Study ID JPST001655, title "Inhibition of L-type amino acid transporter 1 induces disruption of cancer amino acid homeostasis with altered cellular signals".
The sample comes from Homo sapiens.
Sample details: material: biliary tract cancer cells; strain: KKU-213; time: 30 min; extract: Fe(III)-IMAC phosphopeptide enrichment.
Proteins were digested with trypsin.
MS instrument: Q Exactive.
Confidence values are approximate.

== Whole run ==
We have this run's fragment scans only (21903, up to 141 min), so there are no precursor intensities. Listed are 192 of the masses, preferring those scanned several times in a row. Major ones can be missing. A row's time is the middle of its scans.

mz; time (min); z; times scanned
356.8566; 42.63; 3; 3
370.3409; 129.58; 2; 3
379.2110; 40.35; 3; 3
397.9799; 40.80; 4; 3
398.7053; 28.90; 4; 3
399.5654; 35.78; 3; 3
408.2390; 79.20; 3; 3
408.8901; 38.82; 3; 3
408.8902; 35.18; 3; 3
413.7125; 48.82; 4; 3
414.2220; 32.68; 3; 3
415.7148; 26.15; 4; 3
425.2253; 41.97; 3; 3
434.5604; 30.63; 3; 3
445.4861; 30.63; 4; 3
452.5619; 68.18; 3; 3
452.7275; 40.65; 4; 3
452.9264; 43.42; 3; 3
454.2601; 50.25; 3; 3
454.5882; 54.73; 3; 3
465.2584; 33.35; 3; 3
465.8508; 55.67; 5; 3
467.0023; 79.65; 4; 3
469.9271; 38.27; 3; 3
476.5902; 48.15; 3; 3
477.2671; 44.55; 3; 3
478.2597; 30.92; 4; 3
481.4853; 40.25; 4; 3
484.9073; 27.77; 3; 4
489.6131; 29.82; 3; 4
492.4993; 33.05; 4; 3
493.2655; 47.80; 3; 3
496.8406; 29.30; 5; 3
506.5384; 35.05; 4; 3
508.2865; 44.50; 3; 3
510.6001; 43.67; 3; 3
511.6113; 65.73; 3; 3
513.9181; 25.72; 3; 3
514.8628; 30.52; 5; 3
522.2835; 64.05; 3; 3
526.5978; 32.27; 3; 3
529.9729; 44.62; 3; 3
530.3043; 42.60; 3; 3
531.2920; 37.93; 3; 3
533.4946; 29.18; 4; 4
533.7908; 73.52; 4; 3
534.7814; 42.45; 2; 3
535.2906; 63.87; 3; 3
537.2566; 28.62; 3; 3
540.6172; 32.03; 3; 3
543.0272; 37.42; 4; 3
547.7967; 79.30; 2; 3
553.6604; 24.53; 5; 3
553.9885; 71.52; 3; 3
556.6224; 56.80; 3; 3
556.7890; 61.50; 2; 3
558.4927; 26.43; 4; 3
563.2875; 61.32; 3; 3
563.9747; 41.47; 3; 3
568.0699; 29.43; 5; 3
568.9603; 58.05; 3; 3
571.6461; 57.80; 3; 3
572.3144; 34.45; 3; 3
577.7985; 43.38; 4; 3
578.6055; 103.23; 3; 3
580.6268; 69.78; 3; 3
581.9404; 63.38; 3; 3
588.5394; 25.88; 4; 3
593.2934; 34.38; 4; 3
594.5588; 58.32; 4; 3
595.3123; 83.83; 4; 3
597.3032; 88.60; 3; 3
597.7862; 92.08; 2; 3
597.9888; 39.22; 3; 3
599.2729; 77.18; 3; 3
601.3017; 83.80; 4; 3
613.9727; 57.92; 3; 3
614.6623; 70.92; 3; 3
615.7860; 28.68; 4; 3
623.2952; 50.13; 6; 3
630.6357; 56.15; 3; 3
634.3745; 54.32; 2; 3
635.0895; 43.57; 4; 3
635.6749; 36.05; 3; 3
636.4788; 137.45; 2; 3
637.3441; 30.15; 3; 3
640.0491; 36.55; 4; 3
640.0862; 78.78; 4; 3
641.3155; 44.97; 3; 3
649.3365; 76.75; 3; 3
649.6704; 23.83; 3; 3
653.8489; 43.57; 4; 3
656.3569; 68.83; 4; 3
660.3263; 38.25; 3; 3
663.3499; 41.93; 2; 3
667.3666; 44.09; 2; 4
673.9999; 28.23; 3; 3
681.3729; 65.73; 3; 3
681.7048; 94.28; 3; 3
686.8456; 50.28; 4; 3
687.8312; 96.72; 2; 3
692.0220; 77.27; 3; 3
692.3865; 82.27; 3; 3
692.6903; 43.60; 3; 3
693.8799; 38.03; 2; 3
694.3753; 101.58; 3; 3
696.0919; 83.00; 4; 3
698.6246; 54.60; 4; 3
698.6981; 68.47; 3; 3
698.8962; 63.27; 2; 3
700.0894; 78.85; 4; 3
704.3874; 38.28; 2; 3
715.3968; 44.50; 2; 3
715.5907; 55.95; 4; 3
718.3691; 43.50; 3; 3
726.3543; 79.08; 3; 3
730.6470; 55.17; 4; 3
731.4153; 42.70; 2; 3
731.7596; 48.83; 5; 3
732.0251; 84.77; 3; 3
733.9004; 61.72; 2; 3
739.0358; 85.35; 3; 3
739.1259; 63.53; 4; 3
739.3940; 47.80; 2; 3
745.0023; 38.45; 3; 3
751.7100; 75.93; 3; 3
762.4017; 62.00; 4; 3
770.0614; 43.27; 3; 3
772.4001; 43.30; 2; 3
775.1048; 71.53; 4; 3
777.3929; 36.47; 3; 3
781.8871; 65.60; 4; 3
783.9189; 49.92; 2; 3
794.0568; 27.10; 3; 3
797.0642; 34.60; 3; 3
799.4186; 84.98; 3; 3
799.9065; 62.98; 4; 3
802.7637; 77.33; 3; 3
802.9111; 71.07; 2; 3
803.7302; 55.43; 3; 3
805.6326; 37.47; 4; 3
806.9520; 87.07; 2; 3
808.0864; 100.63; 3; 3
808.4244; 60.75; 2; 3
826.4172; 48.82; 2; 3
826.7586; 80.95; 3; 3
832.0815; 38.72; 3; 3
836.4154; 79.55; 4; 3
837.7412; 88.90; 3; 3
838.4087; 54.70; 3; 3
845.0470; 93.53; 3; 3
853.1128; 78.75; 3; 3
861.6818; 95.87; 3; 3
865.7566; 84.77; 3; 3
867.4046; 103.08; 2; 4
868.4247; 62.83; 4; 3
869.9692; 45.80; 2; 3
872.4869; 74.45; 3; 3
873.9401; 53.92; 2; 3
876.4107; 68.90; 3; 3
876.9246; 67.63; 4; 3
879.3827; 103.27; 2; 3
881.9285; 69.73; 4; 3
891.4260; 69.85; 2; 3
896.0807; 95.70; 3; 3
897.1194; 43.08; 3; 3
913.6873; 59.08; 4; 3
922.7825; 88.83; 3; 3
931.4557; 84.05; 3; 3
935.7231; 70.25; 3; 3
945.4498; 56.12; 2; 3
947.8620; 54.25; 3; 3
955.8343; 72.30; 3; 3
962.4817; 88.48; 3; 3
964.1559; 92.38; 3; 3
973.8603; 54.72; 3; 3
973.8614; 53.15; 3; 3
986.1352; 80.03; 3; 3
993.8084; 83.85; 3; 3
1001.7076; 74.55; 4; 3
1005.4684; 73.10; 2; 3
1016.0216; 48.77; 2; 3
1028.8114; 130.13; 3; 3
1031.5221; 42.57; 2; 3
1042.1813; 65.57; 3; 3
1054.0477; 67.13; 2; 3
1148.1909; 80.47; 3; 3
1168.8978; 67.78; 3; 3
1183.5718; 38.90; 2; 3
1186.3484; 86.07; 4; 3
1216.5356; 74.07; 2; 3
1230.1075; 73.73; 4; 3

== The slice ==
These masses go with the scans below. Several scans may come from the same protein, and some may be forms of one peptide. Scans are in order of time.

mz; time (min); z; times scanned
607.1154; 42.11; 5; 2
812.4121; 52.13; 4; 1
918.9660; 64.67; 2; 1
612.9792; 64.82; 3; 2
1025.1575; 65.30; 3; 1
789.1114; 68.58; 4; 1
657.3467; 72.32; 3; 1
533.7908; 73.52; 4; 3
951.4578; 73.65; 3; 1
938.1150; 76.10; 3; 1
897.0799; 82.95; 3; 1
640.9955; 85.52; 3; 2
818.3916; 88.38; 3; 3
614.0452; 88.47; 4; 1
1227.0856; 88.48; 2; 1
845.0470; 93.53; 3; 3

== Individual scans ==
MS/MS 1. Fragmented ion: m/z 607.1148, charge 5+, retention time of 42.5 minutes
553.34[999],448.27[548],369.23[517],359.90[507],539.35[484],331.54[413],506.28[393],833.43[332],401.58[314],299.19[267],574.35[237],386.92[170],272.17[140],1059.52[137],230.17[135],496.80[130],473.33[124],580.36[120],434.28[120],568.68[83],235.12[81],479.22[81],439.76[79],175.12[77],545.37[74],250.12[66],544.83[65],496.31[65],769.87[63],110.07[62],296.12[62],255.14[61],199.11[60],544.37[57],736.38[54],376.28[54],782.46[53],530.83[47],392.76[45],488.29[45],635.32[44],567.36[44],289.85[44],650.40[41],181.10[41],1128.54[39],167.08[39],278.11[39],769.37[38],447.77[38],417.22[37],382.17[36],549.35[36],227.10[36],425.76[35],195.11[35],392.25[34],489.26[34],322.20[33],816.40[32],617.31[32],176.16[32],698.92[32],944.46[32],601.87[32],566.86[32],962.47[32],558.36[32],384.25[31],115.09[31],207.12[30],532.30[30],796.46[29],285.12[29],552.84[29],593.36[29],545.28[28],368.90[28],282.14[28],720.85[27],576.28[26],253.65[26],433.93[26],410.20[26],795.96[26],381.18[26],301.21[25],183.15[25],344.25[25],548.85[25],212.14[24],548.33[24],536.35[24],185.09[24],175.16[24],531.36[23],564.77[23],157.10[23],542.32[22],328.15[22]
Peptide: (+229.16)-RRPGAQPLPPPPPSQS(+79.97)PEPTEPHPR
Assignment confidence: strong
From: Methyl-CpG-binding domain protein 1 (MBD1, Q9UIS9)
Peak identities: 175.12 is y1; 272.17 is y2; 506.28 is y4; 253.65 is y4^2; 635.32 is y5; 736.38 is y6; 833.43 is y7; 417.22 is y7^2; 962.47 is y8; 1059.52 is y9; 384.25 is b5^2; 448.27 is b6^2; 299.19 is b6^3; 496.80 is b7^2; 331.54 is b7^3; 553.34 is b8^2; 369.23 is b8^3; 601.87 is b9^2; 401.58 is b9^3; 650.40 is b10^2; 433.93 is b10^3; 698.92 is b11^2; 255.14 is y2-NH3; 489.26 is y4-NH3; 617.31 is y5-H2O; 816.40 is y7-NH3; 944.46 is y8-H2O; 1128.54 is y10-H3PO4; 564.77 is y10-H3PO4^2; 720.85 is y13-H3PO4^2; 769.37 is y14-H3PO4^2; 439.76 is b6-NH3^2; 488.29 is b7-NH3^2; 544.83 is b8-NH3^2; 593.36 is b9-NH3^2; 157.10 is int PS-CO; 167.08 is int PS-H2O; 181.10 is int PT-H2O; 185.09 is int PS; 195.11 is int PP; 199.11 is int PT; 207.12 is int PH-CO; 227.10 is int PE; 235.12 is int PH; 282.14 is int PPS; 328.15 is int EPT; 410.20 is int PPSQ; 110.07 is Imm-H; 230.17 is tag ion; 769.87 is y14-H3PO4^2 M+1

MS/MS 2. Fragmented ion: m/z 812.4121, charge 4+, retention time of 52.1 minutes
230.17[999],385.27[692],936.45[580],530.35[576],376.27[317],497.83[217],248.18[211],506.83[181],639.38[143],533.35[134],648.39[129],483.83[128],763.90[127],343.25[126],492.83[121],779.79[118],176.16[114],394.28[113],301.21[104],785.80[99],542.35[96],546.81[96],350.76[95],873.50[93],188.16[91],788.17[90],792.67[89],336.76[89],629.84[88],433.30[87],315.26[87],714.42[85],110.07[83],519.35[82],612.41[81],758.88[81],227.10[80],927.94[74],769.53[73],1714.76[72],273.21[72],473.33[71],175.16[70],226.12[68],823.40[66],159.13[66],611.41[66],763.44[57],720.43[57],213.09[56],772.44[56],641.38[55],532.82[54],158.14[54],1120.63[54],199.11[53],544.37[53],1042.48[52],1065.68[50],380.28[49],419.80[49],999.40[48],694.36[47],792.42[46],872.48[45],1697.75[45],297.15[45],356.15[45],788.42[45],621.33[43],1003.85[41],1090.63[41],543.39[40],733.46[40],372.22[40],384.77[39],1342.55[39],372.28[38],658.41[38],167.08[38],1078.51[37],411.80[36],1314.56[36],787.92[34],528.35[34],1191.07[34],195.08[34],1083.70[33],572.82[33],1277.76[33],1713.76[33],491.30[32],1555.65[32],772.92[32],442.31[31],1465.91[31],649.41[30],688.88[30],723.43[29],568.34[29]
Peptide: (+229.16)-LK(+229.16)S(+79.97)PQAPDPEEEENRDSQQPGK(+229.16)
Assignment confidence: very strong
From: Fanconi anemia group E protein (FANCE, Q9HB96)
Peak identities: 376.27 is y1; 433.30 is y2; 530.35 is y3; 658.41 is y4; 873.50 is y6; 572.82 is y8^2; 629.84 is y9^2; 694.36 is y10^2; 758.88 is y11^2; 823.40 is y12^2; 936.45 is y14^2; 1042.48 is y16^2; 343.25 is b1; 350.76 is b2^2; 546.81 is b5^2; 641.38 is y4-NH3; 621.33 is y9-NH3^2; 927.94 is y14-NH3^2; 769.53 is b3-H3PO4; 385.27 is b3-H3PO4^2; 497.83 is b5-H3PO4^2; 1065.68 is b6-H3PO4; 533.35 is b6-H3PO4^2; 1277.76 is b8-H3PO4; 639.38 is b8-H3PO4^2; 792.42 is b10-H2O^2; 315.26 is a1; 787.92 is parent-H3PO4^4; 199.11 is int PE-CO; 213.09 is int PD; 226.12 is int PQ; 227.10 is int PE; 297.15 is int PQA; 356.15 is int PEE; 230.17 is tag ion; 788.17 is parent-H3PO4^4 M+1; 788.42 is parent-H3PO4^4 M+2

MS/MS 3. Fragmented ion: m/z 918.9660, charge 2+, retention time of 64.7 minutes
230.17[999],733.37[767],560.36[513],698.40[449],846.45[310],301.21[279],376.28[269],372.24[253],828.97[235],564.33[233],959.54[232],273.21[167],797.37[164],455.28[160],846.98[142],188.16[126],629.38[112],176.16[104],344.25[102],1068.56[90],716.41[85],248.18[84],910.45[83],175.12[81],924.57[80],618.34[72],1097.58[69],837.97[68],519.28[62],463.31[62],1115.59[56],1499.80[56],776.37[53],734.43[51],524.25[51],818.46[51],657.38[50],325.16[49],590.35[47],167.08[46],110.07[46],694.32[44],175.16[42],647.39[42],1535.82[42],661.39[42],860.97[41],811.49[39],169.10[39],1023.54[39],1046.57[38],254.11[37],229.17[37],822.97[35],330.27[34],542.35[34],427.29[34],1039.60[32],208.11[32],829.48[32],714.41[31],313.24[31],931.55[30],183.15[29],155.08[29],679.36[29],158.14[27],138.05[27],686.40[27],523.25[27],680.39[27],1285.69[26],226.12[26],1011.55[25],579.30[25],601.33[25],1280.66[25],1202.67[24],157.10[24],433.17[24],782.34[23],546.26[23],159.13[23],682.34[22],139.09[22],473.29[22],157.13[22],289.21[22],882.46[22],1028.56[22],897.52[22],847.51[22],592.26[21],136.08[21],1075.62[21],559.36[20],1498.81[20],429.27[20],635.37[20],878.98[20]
Peptide: (+229.16)-AAM(+15.99)YDIIS(+79.97)SPSK(+229.16)
Assignment confidence: strong
Alternatives: (+229.16)-AAM(+15.99)YDIISS(+79.97)PSK(+229.16) [very weak]
The doubt is over which residue is modified.
From: Nipped-B-like protein (NIPBL, Q6KC79)
Peak identities for the leading candidate: 376.28 is y1; 463.31 is y2; 560.36 is y3; 647.39 is y4; 301.21 is b1; 372.24 is b2; 519.28 is b3; 682.34 is b4; 797.37 is b5; 910.45 is b6; 1023.54 is b7; 542.35 is y3-H2O; 629.38 is y4-H2O; 716.41 is y5-H3PO4; 455.28 is b3-CH4SO; 618.34 is b4-CH4SO; 733.37 is b5-CH4SO; 846.45 is b6-CH4SO; 959.54 is b7-CH4SO; 273.21 is a1; 344.25 is a2; 882.46 is a6; 136.08 is Imm-Y; 230.17 is tag ion

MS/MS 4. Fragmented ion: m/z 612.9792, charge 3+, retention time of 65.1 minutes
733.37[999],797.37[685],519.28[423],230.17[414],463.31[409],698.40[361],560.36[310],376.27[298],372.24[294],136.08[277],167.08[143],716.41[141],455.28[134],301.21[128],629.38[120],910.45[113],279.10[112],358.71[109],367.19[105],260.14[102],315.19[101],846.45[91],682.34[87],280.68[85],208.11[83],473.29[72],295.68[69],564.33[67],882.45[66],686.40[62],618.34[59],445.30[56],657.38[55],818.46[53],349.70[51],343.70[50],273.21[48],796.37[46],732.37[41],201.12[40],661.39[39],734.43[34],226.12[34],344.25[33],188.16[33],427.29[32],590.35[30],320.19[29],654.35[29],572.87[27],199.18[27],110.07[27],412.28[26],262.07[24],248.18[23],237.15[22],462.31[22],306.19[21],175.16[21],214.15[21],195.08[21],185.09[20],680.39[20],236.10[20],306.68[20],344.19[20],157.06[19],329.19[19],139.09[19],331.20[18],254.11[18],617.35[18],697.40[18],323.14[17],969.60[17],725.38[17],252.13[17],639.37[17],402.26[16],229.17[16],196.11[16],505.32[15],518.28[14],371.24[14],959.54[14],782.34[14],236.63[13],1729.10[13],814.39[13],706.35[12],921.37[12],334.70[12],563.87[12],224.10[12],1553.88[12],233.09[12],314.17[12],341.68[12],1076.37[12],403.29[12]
The same neutral mass as scan 3, in a different charge state and at about the same time. A modification may sit on another residue here, which would move the fragments between the two sites. The peaks in common include scan 3's b2, b3, b4, b5, b6, y1, y2 and y3.
Peptide: (+229.16)-AAM(+15.99)YDIISS(+79.97)PSK(+229.16)
Assignment confidence: very strong
From: Nipped-B-like protein (NIPBL, Q6KC79)
Peak identities: 376.27 is y1; 463.31 is y2; 560.36 is y3; 280.68 is y3^2; 814.39 is y5; 301.21 is b1; 372.24 is b2; 519.28 is b3; 682.34 is b4; 797.37 is b5; 910.45 is b6; 445.30 is y2-H2O; 629.38 is y4-H3PO4; 315.19 is y4-H3PO4^2; 716.41 is y5-H3PO4; 358.71 is y5-H3PO4^2; 455.28 is b3-CH4SO; 618.34 is b4-CH4SO; 733.37 is b5-CH4SO; 846.45 is b6-CH4SO; 959.54 is b7-CH4SO; 273.21 is a1; 344.25 is a2; 654.35 is a4; 882.45 is a6; 167.08 is int PS-H2O; 185.09 is int PS; 201.12 is int IS; 279.10 is int YD; 136.08 is Imm-Y; 230.17 is tag ion

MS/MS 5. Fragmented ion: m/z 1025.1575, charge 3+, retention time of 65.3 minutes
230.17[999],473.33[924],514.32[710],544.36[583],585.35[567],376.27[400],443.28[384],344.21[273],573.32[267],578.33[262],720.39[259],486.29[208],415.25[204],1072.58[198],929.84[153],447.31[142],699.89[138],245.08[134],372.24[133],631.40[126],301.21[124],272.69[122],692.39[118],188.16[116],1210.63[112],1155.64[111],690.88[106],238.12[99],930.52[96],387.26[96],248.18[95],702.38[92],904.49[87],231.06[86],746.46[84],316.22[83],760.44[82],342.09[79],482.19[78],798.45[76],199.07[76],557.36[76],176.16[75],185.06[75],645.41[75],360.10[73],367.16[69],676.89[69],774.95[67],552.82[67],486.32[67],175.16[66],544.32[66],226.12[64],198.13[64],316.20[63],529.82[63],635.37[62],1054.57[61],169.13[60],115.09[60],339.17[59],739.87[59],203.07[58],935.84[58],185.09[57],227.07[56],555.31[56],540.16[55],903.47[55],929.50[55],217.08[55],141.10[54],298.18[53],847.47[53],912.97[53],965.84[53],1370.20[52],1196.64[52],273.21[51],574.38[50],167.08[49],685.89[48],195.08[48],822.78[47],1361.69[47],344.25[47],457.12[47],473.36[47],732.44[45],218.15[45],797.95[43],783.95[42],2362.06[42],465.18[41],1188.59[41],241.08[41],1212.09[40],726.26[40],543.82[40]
Peptide: (+229.16)-NAASFPLRS(+79.97)PQPVC(+57.02)S(+79.97)PAGSEGTPK(+229.16)
Assignment confidence: very strong
From: Nipped-B-like protein (NIPBL, Q6KC79)
Peak identities: 376.27 is y1; 473.33 is y2; 574.38 is y3; 631.40 is y4; 316.20 is y4^2; 760.44 is y5; 847.47 is y6; 904.49 is y7; 1072.58 is y9; 344.21 is b1; 415.25 is b2; 486.29 is b3; 573.32 is b4; 720.39 is b5; 930.52 is b7; 543.82 is b8^2; 739.87 is b11^2; 1054.57 is y9-H2O; 555.31 is b4-H2O; 702.38 is b5-H2O; 1155.64 is b9-H3PO4; 578.33 is b9-H3PO4^2; 690.88 is b11-H3PO4^2; 316.22 is a1; 387.26 is a2; 692.39 is a5; 226.12 is int PAG; 230.17 is tag ion

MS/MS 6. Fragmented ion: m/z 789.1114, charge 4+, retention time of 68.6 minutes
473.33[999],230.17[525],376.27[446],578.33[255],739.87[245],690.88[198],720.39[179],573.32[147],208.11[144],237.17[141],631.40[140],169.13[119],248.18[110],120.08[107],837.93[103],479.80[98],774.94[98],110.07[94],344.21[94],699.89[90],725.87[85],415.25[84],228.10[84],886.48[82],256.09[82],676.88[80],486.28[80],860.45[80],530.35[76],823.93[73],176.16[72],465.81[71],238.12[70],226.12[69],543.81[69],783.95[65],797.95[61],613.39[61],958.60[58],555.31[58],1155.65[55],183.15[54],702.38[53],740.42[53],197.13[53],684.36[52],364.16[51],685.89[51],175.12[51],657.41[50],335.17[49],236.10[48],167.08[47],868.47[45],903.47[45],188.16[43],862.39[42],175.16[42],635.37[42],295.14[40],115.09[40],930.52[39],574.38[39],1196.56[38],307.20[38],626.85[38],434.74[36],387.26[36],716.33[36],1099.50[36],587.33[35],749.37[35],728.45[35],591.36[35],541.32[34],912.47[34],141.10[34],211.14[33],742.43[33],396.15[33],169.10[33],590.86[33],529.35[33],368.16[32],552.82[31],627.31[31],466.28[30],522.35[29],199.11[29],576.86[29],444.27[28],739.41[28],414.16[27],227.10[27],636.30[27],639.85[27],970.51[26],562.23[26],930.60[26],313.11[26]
Compared with scan 5, the neutral mass is about 79.97 Da heavier. The peaks in common include scan 5's b5, b7, b8^2, b11^2, y1, y2, y3 and y4.
Peptide: (+229.16)-NAASFPLRS(+79.97)PQPVC(+57.02)S(+79.97)PAGS(+79.97)EGTPK(+229.16)
Assignment confidence: strong
From: Nipped-B-like protein (NIPBL, Q6KC79)
Peak identities: 376.27 is y1; 473.33 is y2; 237.17 is y2^2; 574.38 is y3; 631.40 is y4; 344.21 is b1; 415.25 is b2; 486.28 is b3; 573.32 is b4; 720.39 is b5; 930.52 is b7; 543.81 is b8^2; 627.31 is b9^2; 739.87 is b11^2; 837.93 is b13^2; 613.39 is y4-H2O; 307.20 is y4-H2O^2; 742.43 is y5-H2O; 886.48 is y7-H3PO4; 555.31 is b4-H2O; 702.38 is b5-H2O; 1155.65 is b9-H3PO4; 578.33 is b9-H3PO4^2; 626.85 is b10-H3PO4^2; 690.88 is b11-H3PO4^2; 739.41 is b12-H3PO4^2; 387.26 is a2; 141.10 is int PA-CO; 169.10 is int PA; 169.13 is int PV-CO; 183.15 is int PL-CO; 197.13 is int PV; 199.11 is int TP; 211.14 is int PL; 226.12 is int PQ; 120.08 is Imm-F; 230.17 is tag ion

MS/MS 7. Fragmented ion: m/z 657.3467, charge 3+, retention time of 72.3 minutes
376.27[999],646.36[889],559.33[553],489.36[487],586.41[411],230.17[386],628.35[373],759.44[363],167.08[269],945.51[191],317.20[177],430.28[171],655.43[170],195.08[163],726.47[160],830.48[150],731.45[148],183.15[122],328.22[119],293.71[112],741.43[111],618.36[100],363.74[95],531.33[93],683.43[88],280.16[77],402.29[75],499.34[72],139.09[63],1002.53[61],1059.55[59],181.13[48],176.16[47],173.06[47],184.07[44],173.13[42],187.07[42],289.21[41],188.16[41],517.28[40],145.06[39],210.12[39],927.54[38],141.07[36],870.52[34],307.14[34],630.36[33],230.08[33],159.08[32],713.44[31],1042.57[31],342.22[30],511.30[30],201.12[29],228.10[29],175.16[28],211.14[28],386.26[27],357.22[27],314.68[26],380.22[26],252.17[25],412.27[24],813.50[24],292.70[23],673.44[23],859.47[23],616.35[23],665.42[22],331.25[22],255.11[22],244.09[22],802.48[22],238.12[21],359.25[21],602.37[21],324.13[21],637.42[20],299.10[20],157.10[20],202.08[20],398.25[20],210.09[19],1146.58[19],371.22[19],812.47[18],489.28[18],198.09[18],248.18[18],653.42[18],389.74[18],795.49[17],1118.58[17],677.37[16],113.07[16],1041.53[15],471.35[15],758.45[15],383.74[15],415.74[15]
Peptide: (+229.16)-SLESLADGGSAS(+79.97)PIK(+229.16)
Assignment confidence: very strong
From: Fanconi anemia group E protein (FANCE, Q9HB96)
Peak identities: 376.27 is y1; 489.36 is y2; 586.41 is y3; 293.71 is y3^2; 317.20 is b1; 430.28 is b2; 559.33 is b3; 646.36 is b4; 759.44 is b5; 830.48 is b6; 945.51 is b7; 1002.53 is b8; 1059.55 is b9; 1146.58 is b10; 359.25 is y1-NH3; 471.35 is y2-H2O; 655.43 is y4-H3PO4; 328.22 is y4-H3PO4^2; 726.47 is y5-H3PO4; 363.74 is y5-H3PO4^2; 813.50 is y6-H3PO4; 870.52 is y7-H3PO4; 927.54 is y8-H3PO4; 1042.57 is y9-H3PO4; 412.27 is b2-H2O; 628.35 is b4-H2O; 741.43 is b5-H2O; 812.47 is b6-H2O; 1041.53 is b9-H2O; 289.21 is a1; 402.29 is a2; 531.33 is a3; 618.36 is a4; 731.45 is a5; 802.48 is a6; 1118.58 is a10; 141.07 is int SA-H2O; 145.06 is int GS; 159.08 is int SA; 173.06 is int DG; 173.13 is int SL-CO; 183.15 is int PI-CO; 184.07 is int GGS-H2O; 187.07 is int AD; 201.12 is int SL; 202.08 is int GGS; 211.14 is int PI; 230.08 is int DGG; 244.09 is int ADG; 230.17 is tag ion

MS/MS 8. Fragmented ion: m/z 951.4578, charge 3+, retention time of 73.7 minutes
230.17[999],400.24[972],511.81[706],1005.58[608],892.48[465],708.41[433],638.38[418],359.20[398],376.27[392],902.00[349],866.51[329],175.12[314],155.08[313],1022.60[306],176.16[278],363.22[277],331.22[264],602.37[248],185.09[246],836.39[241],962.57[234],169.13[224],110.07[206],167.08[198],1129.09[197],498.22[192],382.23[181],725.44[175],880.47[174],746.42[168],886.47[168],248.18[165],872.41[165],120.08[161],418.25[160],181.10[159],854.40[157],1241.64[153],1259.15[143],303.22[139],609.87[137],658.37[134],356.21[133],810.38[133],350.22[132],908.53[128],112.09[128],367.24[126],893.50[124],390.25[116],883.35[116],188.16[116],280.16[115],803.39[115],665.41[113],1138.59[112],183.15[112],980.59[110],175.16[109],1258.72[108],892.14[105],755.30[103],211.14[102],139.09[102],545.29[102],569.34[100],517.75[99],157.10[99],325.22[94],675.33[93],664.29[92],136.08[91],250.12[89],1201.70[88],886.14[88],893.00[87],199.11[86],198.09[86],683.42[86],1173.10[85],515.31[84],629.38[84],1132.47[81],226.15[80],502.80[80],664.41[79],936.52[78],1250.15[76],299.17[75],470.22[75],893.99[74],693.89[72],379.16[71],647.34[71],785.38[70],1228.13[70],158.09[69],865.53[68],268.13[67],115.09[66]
Peptide: (+229.16)-TS(+79.97)PC(+57.02)QSPT(+79.97)ISEGPVPSLPIRPSR
Assignment confidence: weak
Alternatives: (+229.16)-TS(+79.97)PC(+57.02)QS(+79.97)PTISEGPVPSLPIRPSR [weak]
The doubt is over which residue is modified.
From: Synaptojanin-1 (SYNJ1, O43426)
Peak identities for the leading candidate: 175.12 is y1; 359.20 is y3; 515.31 is y4; 725.44 is y6; 363.22 is y6^2; 1022.60 is y9; 511.81 is y9^2; 609.87 is y11^2; 638.38 is y12^2; 746.42 is y14^2; 331.22 is b1; 498.22 is b2; 755.30 is b4; 883.35 is b5; 158.09 is y1-NH3; 708.41 is y6-NH3; 908.53 is y8-NH3; 1005.58 is y9-NH3; 502.80 is y9-H2O^2; 1201.70 is y11-NH3; 1258.72 is y12-NH3; 629.38 is y12-H2O^2; 693.89 is y13-H2O^2; 893.00 is y17-H3PO4^2; 936.52 is y18-H3PO4^2; 1129.09 is y21-H3PO4^2; 400.24 is b2-H3PO4; 785.38 is b5-H3PO4; 872.41 is b6-H3PO4; 303.22 is a1; 470.22 is a2; 367.24 is int PIR; 664.41 is int PSLPIR; 112.09 is Imm-R-NH3; 230.17 is tag ion; 893.50 is y17-H3PO4^2 M+1

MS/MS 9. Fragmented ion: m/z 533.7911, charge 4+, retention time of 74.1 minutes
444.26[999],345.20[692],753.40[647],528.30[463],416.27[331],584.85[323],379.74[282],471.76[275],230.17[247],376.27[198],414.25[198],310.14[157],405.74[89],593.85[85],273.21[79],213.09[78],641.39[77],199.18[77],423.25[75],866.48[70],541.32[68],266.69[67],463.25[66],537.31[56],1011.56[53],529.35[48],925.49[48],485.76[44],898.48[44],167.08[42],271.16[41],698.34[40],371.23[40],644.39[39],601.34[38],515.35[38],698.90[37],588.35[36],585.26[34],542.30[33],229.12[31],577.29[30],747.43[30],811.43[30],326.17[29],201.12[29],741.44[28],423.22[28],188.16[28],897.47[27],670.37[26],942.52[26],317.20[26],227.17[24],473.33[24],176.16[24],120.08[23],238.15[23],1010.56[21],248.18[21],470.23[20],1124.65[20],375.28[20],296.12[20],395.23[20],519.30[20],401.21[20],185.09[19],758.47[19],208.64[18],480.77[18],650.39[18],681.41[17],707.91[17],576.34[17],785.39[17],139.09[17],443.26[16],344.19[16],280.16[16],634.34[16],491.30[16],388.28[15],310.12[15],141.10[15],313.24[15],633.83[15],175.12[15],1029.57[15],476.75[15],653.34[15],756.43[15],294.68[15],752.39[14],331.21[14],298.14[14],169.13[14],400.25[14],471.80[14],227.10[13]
Peptide: (+229.16)-DVPPDILLDS(+79.97)PERK(+229.16)
Assignment confidence: very strong
From: Nipped-B-like protein (NIPBL, Q6KC79)
Peak identities: 376.27 is y1; 266.69 is y2^2; 331.21 is y3^2; 758.47 is y4; 379.74 is y4^2; 577.29 is y7^2; 633.83 is y8^2; 345.20 is b1; 444.26 is b2; 541.32 is b3; 753.40 is b5; 866.48 is b6; 515.35 is y2-NH3; 644.39 is y3-NH3; 741.44 is y4-NH3; 371.23 is y4-NH3^2; 414.25 is y5-H3PO4^2; 942.52 is y6-H3PO4; 471.76 is y6-H3PO4^2; 528.30 is y7-H3PO4^2; 584.85 is y8-H3PO4^2; 641.39 is y9-H3PO4^2; 698.90 is y10-H3PO4^2; 747.43 is y11-H3PO4^2; 317.20 is a1; 416.27 is a2; 185.09 is int PD-CO; 199.18 is int IL-CO; 201.12 is int DI-CO; 213.09 is int PD; 227.10 is int PE; 227.17 is int IL; 229.12 is int DI; 310.14 is int PPD; 326.17 is int PDI; 423.22 is int PPDI; 230.17 is tag ion; 634.34 is y8^2 M+1

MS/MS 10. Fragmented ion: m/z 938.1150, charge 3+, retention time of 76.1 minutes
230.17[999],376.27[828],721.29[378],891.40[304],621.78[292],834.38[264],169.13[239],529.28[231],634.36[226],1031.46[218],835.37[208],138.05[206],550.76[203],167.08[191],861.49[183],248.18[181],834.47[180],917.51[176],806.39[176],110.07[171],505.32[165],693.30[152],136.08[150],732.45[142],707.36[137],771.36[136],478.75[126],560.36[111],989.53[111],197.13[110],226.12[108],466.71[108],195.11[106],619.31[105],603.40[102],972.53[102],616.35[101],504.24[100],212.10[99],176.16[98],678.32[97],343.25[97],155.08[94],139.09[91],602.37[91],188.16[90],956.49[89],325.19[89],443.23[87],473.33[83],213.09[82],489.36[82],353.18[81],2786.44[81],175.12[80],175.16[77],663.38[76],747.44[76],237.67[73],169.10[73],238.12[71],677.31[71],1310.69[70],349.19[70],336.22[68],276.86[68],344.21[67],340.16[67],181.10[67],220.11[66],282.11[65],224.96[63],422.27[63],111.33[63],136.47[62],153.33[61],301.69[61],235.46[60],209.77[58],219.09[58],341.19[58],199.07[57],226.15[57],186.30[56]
Peptide: (+229.16)-NC(+57.02)GC(+57.02)LGAS(+79.97)PNLEQLQEENLK(+229.16)
Assignment confidence: very strong
From: Arginine--tRNA ligase, cytoplasmic (RARS1, P54136)
Peak identities: 376.27 is y1; 489.36 is y2; 603.40 is y3; 732.45 is y4; 861.49 is y5; 344.21 is b1; 504.24 is b2; 721.29 is b4; 834.38 is b5; 891.40 is b6; 972.53 is y6-NH3; 1031.46 is b8-H3PO4; 693.30 is a4; 806.39 is a5; 325.19 is int PNL; 230.17 is tag ion

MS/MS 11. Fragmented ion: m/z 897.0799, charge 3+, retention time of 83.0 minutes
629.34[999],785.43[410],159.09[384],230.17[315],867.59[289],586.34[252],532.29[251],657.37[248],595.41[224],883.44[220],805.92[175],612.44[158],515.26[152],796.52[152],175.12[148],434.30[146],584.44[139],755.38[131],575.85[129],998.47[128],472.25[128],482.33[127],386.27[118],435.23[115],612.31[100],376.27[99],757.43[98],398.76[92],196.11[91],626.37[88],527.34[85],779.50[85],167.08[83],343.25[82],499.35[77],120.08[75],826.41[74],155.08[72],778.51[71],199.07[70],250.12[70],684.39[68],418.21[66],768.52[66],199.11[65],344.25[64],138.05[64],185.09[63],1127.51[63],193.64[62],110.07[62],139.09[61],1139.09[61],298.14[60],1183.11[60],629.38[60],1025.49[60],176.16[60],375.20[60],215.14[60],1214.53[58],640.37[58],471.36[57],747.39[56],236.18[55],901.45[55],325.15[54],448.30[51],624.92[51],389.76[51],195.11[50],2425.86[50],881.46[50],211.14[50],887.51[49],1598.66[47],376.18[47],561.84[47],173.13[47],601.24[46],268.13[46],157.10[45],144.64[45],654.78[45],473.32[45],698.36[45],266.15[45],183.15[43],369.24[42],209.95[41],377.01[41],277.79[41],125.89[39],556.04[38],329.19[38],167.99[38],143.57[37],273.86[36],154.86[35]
Peptide: (+229.16)-RLLPSVWS(+79.97)ESEDGAGS(+79.97)PPPYR
Assignment confidence: very strong
From: Methyl-CpG-binding domain protein 1 (MBD1, Q9UIS9)
Peak identities: 175.12 is y1; 435.23 is y3; 532.29 is y4; 629.34 is y5; 386.27 is b1; 193.64 is b1^2; 499.35 is b2; 612.44 is b3; 796.52 is b5; 398.76 is b5^2; 448.30 is b6^2; 418.21 is y3-NH3; 515.26 is y4-NH3; 612.31 is y5-NH3; 698.36 is y6-H3PO4; 755.38 is y7-H3PO4; 826.41 is y8-H3PO4; 998.47 is y10-H3PO4; 1127.51 is y11-H3PO4; 1214.53 is y12-H3PO4; 482.33 is b2-NH3; 595.41 is b3-NH3; 778.51 is b5-H2O; 779.50 is b5-NH3; 389.76 is b5-H2O^2; 575.85 is b8-H3PO4^2; 640.37 is b9-H3PO4^2; 805.92 is b12-H3PO4^2; 471.36 is a2; 584.44 is a3; 768.52 is a5; 157.10 is int PS-CO; 167.08 is int PS-H2O; 183.15 is int LP-CO; 185.09 is int PS; 195.11 is int PP; 211.14 is int LP; 159.09 is Imm-W; 230.17 is tag ion

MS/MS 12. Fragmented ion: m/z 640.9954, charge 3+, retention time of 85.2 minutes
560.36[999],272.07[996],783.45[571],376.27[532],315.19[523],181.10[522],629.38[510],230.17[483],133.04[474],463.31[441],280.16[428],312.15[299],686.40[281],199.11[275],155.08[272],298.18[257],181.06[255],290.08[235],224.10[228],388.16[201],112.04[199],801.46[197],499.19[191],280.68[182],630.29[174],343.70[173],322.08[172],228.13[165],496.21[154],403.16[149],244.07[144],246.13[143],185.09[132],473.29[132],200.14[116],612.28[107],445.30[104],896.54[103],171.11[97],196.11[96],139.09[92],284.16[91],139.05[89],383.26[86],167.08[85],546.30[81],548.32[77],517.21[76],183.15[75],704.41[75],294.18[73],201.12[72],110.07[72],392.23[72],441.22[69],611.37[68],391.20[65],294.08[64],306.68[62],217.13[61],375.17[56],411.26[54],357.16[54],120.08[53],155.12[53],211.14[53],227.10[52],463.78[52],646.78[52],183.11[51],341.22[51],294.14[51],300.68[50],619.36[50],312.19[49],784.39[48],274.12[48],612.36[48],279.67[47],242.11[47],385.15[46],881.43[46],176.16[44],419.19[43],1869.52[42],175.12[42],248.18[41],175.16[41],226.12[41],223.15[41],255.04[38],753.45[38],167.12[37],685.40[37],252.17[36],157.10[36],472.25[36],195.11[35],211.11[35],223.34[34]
Peptide: (+42.01)-SC(+57.02)INLPTVLPGS(+79.97)PSK(+229.16)
Assignment confidence: very strong
From: Thymidine kinase, cytosolic (TK1, P04183)
Peak identities: 376.27 is y1; 463.31 is y2; 560.36 is y3; 280.68 is y3^2; 784.39 is y5; 881.43 is y6; 441.22 is y6^2; 290.08 is b2; 403.16 is b3; 517.21 is b4; 630.29 is b5; 445.30 is y2-H2O; 223.15 is y2-H2O^2; 629.38 is y4-H3PO4; 315.19 is y4-H3PO4^2; 686.40 is y5-H3PO4; 343.70 is y5-H3PO4^2; 783.45 is y6-H3PO4; 392.23 is y6-H3PO4^2; 896.54 is y7-H3PO4; 272.07 is b2-H2O; 385.15 is b3-H2O; 499.19 is b4-H2O; 612.28 is b5-H2O; 375.17 is a3; 155.08 is int PG; 157.10 is int PS-CO; 167.08 is int PS-H2O; 171.11 is int PT-CO; 181.10 is int PT-H2O; 183.11 is int TV-H2O; 183.15 is int LP-CO; 185.09 is int PS; 199.11 is int PT; 200.14 is int IN-CO; 201.12 is int TV; 211.14 is int LP; 228.13 is int IN; 246.13 is int C(+57.02)I-CO; 274.12 is int C(+57.02)I; 280.16 is int PTV-H2O; 294.18 is int LPT-H2O; 298.18 is int PTV; 312.19 is int LPT; 322.08 is int PGS(+79.97); 341.22 is int INL; 388.16 is int C(+57.02)IN; 411.26 is int LPTV; 133.04 is Imm-C(cam); 230.17 is tag ion

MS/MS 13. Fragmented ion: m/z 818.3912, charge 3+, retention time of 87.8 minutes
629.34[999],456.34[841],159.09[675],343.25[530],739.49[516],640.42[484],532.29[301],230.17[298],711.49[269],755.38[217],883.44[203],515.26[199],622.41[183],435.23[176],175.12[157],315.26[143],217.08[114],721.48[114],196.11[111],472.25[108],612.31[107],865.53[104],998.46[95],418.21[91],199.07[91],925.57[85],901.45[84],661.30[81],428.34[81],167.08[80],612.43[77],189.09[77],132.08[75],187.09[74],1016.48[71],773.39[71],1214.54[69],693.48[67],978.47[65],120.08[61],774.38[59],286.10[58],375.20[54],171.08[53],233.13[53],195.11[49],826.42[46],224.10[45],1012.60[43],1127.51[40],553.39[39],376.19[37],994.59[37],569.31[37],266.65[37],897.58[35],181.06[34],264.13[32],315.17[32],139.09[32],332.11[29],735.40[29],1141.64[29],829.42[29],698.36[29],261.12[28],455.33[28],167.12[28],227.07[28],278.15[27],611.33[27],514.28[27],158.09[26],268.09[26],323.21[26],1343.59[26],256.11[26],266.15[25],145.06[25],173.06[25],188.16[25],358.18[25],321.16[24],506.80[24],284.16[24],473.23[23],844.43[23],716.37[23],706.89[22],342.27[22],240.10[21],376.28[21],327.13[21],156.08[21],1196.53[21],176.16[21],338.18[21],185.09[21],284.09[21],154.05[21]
Against scan 11, the neutral mass is about 236.07 Da lighter. The peaks in common include that scan's y1, y3, y4 and y5.
Peptide: (+229.16)-LLPSVWSES(+79.97)EDGAGSPPPYR
Assignment confidence: strong
From: Methyl-CpG-binding domain protein 1 (MBD1, Q9UIS9)
Peak identities: 175.12 is y1; 338.18 is y2; 435.23 is y3; 532.29 is y4; 266.65 is y4^2; 629.34 is y5; 315.17 is y5^2; 716.37 is y6; 773.39 is y7; 844.43 is y8; 901.45 is y9; 1016.48 is y10; 343.25 is b1; 456.34 is b2; 553.39 is b3; 640.42 is b4; 739.49 is b5; 925.57 is b6; 1012.60 is b7; 1141.64 is b8; 158.09 is y1-NH3; 321.16 is y2-NH3; 418.21 is y3-NH3; 514.28 is y4-H2O; 515.26 is y4-NH3; 612.31 is y5-NH3; 698.36 is y6-H2O; 755.38 is y7-H2O; 826.42 is y8-H2O; 883.44 is y9-H2O; 998.46 is y10-H2O; 1127.51 is y11-H2O; 1214.54 is y12-H3PO4; 1343.59 is y13-H3PO4; 622.41 is b4-H2O; 721.48 is b5-H2O; 994.59 is b7-H2O; 315.26 is a1; 428.34 is a2; 612.43 is a4; 711.49 is a5; 897.58 is a6; 145.06 is int GS; 167.08 is int PS-H2O; 167.12 is int PP-CO; 173.06 is int DG; 185.09 is int PS; 189.09 is int SE-CO; 195.11 is int PP; 199.07 is int SE-H2O; 217.08 is int SE; 233.13 is int PY-CO; 261.12 is int PY; 266.15 is int PSV-H2O; 284.16 is int PSV; 358.18 is int PPY; 159.09 is Imm-W; 230.17 is tag ion

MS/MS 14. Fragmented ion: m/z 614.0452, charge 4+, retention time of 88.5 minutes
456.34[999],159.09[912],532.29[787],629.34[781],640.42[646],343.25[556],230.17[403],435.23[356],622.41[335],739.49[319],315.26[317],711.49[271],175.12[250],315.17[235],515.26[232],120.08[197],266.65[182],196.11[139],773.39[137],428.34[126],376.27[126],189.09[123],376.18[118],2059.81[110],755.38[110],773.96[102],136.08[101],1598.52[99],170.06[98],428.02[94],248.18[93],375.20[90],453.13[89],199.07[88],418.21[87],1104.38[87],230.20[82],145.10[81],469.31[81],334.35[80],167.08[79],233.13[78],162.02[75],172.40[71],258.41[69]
Peptide: (+229.16)-LLPSVWS(+79.97)ESEDGAGSPPPYR
Assignment confidence: weak
Alternatives: (+229.16)-LLPSVWSES(+79.97)EDGAGSPPPYR [very weak]; (+229.16)-LLPSVWSESEDGAGS(+79.97)PPPYR [very weak]
The doubt is over which residue is modified.
From: Methyl-CpG-binding domain protein 1 (MBD1, Q9UIS9)
Peak identities for the leading candidate: 175.12 is y1; 435.23 is y3; 532.29 is y4; 266.65 is y4^2; 629.34 is y5; 315.17 is y5^2; 773.39 is y7; 343.25 is b1; 456.34 is b2; 640.42 is b4; 739.49 is b5; 418.21 is y3-NH3; 515.26 is y4-NH3; 755.38 is y7-H2O; 622.41 is b4-H2O; 315.26 is a1; 428.34 is a2; 711.49 is a5; 136.08 is Imm-Y; 159.09 is Imm-W; 230.17 is tag ion

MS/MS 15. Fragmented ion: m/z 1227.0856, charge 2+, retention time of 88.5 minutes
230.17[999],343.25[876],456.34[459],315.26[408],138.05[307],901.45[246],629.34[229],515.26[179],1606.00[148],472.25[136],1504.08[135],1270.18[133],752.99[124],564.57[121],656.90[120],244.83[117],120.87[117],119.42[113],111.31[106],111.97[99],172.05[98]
Peptide: (+229.16)-LLPS(+79.97)VWSESEDGAGSPPPYR
Assignment confidence: very weak
Alternatives: (+229.16)-LLPSVWS(+79.97)ESEDGAGSPPPYR [very weak]; (+229.16)-LLPSVWSES(+79.97)EDGAGSPPPYR [very weak]
The doubt is over which residue is modified.
From: Methyl-CpG-binding domain protein 1 (MBD1, Q9UIS9), if the peptide is right
Peak identities for the leading candidate: 629.34 is y5; 901.45 is y9; 343.25 is b1; 456.34 is b2; 515.26 is y4-NH3; 315.26 is a1; 230.17 is tag ion

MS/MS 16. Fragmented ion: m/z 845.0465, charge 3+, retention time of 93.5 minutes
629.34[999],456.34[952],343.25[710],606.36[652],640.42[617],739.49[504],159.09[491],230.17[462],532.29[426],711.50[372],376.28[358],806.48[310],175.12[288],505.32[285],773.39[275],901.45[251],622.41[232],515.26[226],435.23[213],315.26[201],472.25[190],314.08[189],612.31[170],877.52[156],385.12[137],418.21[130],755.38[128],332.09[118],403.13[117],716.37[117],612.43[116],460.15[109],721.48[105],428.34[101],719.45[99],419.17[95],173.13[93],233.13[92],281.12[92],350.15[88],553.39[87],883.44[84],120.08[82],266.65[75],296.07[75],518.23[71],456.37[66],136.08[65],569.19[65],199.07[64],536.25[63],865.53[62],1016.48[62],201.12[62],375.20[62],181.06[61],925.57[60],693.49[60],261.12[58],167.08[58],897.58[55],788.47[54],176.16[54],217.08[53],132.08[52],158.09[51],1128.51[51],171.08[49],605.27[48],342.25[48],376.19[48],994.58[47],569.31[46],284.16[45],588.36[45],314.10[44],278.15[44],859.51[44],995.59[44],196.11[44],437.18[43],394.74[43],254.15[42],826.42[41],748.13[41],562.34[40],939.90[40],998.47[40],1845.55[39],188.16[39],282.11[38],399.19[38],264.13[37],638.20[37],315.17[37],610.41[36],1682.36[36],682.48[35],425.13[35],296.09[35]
Against scan 13, the neutral mass is about 79.97 Da heavier. Recurring here: scan 13's y4, y4^2, y5, y5^2, y6, y7, y9 and y10.
Peptide: (+229.16)-LLPSVWS(+79.97)ES(+79.97)EDGAGSPPPYR
Assignment confidence: very strong
From: Methyl-CpG-binding domain protein 1 (MBD1, Q9UIS9)
Peak identities: 175.12 is y1; 435.23 is y3; 532.29 is y4; 266.65 is y4^2; 629.34 is y5; 315.17 is y5^2; 716.37 is y6; 773.39 is y7; 901.45 is y9; 1016.48 is y10; 343.25 is b1; 456.34 is b2; 553.39 is b3; 640.42 is b4; 739.49 is b5; 925.57 is b6; 158.09 is y1-NH3; 418.21 is y3-NH3; 515.26 is y4-NH3; 612.31 is y5-NH3; 755.38 is y7-H2O; 826.42 is y8-H2O; 883.44 is y9-H2O; 998.47 is y10-H2O; 622.41 is b4-H2O; 721.48 is b5-H2O; 315.26 is a1; 428.34 is a2; 612.43 is a4; 711.50 is a5; 897.58 is a6; 233.13 is int PY-CO; 261.12 is int PY; 284.16 is int PSV; 136.08 is Imm-Y; 159.09 is Imm-W; 230.17 is tag ion

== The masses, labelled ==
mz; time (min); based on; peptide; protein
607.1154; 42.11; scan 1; (+229.16)-RRPGAQPLPPPPPSQS(+79.97)PEPTEPHPR; MBD1
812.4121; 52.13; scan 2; (+229.16)-LK(+229.16)S(+79.97)PQAPDPEEEENRDSQQPGK(+229.16); FANCE
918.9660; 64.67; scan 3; (+229.16)-AAM(+15.99)YDIIS(+79.97)SPSK(+229.16) (site uncertain); NIPBL
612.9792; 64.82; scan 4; (+229.16)-AAM(+15.99)YDIISS(+79.97)PSK(+229.16); NIPBL
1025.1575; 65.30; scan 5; (+229.16)-NAASFPLRS(+79.97)PQPVC(+57.02)S(+79.97)PAGSEGTPK(+229.16); NIPBL
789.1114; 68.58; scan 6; (+229.16)-NAASFPLRS(+79.97)PQPVC(+57.02)S(+79.97)PAGS(+79.97)EGTPK(+229.16); NIPBL
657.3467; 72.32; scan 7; (+229.16)-SLESLADGGSAS(+79.97)PIK(+229.16); FANCE
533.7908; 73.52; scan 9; (+229.16)-DVPPDILLDS(+79.97)PERK(+229.16); NIPBL
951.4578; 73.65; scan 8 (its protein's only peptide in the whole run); (+229.16)-TS(+79.97)PC(+57.02)QSPT(+79.97)ISEGPVPSLPIRPSR (site uncertain); SYNJ1 (rests on one peptide)
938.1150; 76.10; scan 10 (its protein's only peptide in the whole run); (+229.16)-NC(+57.02)GC(+57.02)LGAS(+79.97)PNLEQLQEENLK(+229.16); RARS1 (rests on one peptide)
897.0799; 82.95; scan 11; (+229.16)-RLLPSVWS(+79.97)ESEDGAGS(+79.97)PPPYR; MBD1
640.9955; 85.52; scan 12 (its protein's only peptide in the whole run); (+42.01)-SC(+57.02)INLPTVLPGS(+79.97)PSK(+229.16); TK1 (rests on one peptide)
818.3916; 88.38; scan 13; (+229.16)-LLPSVWSES(+79.97)EDGAGSPPPYR; MBD1
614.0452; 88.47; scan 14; (+229.16)-LLPSVWS(+79.97)ESEDGAGSPPPYR (site uncertain); MBD1
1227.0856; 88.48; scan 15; (+229.16)-LLPS(+79.97)VWSESEDGAGSPPPYR (only a guess); MBD1, if the peptide is right
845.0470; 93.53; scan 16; (+229.16)-LLPSVWS(+79.97)ES(+79.97)EDGAGSPPPYR; MBD1

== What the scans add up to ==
- Scans 1, 11, 13, 14 and 16: 3 peptides of Methyl-CpG-binding domain protein 1 (MBD1, Q9UIS9). These scans cover residues 282-306 and 384-404 of its 605 residues. Scan 15 may belong here too.
- Scans 2 and 7: 2 peptides of Fanconi anemia group E protein (FANCE, Q9HB96). These scans cover residues 178-199 and 238-252 of its 536 residues.
- Scans 3, 4, 5, 6 and 9: 3 peptides of Nipped-B-like protein (NIPBL, Q6KC79). These scans cover residues 266-289, 309-322 and 342-353 of its 2804 residues.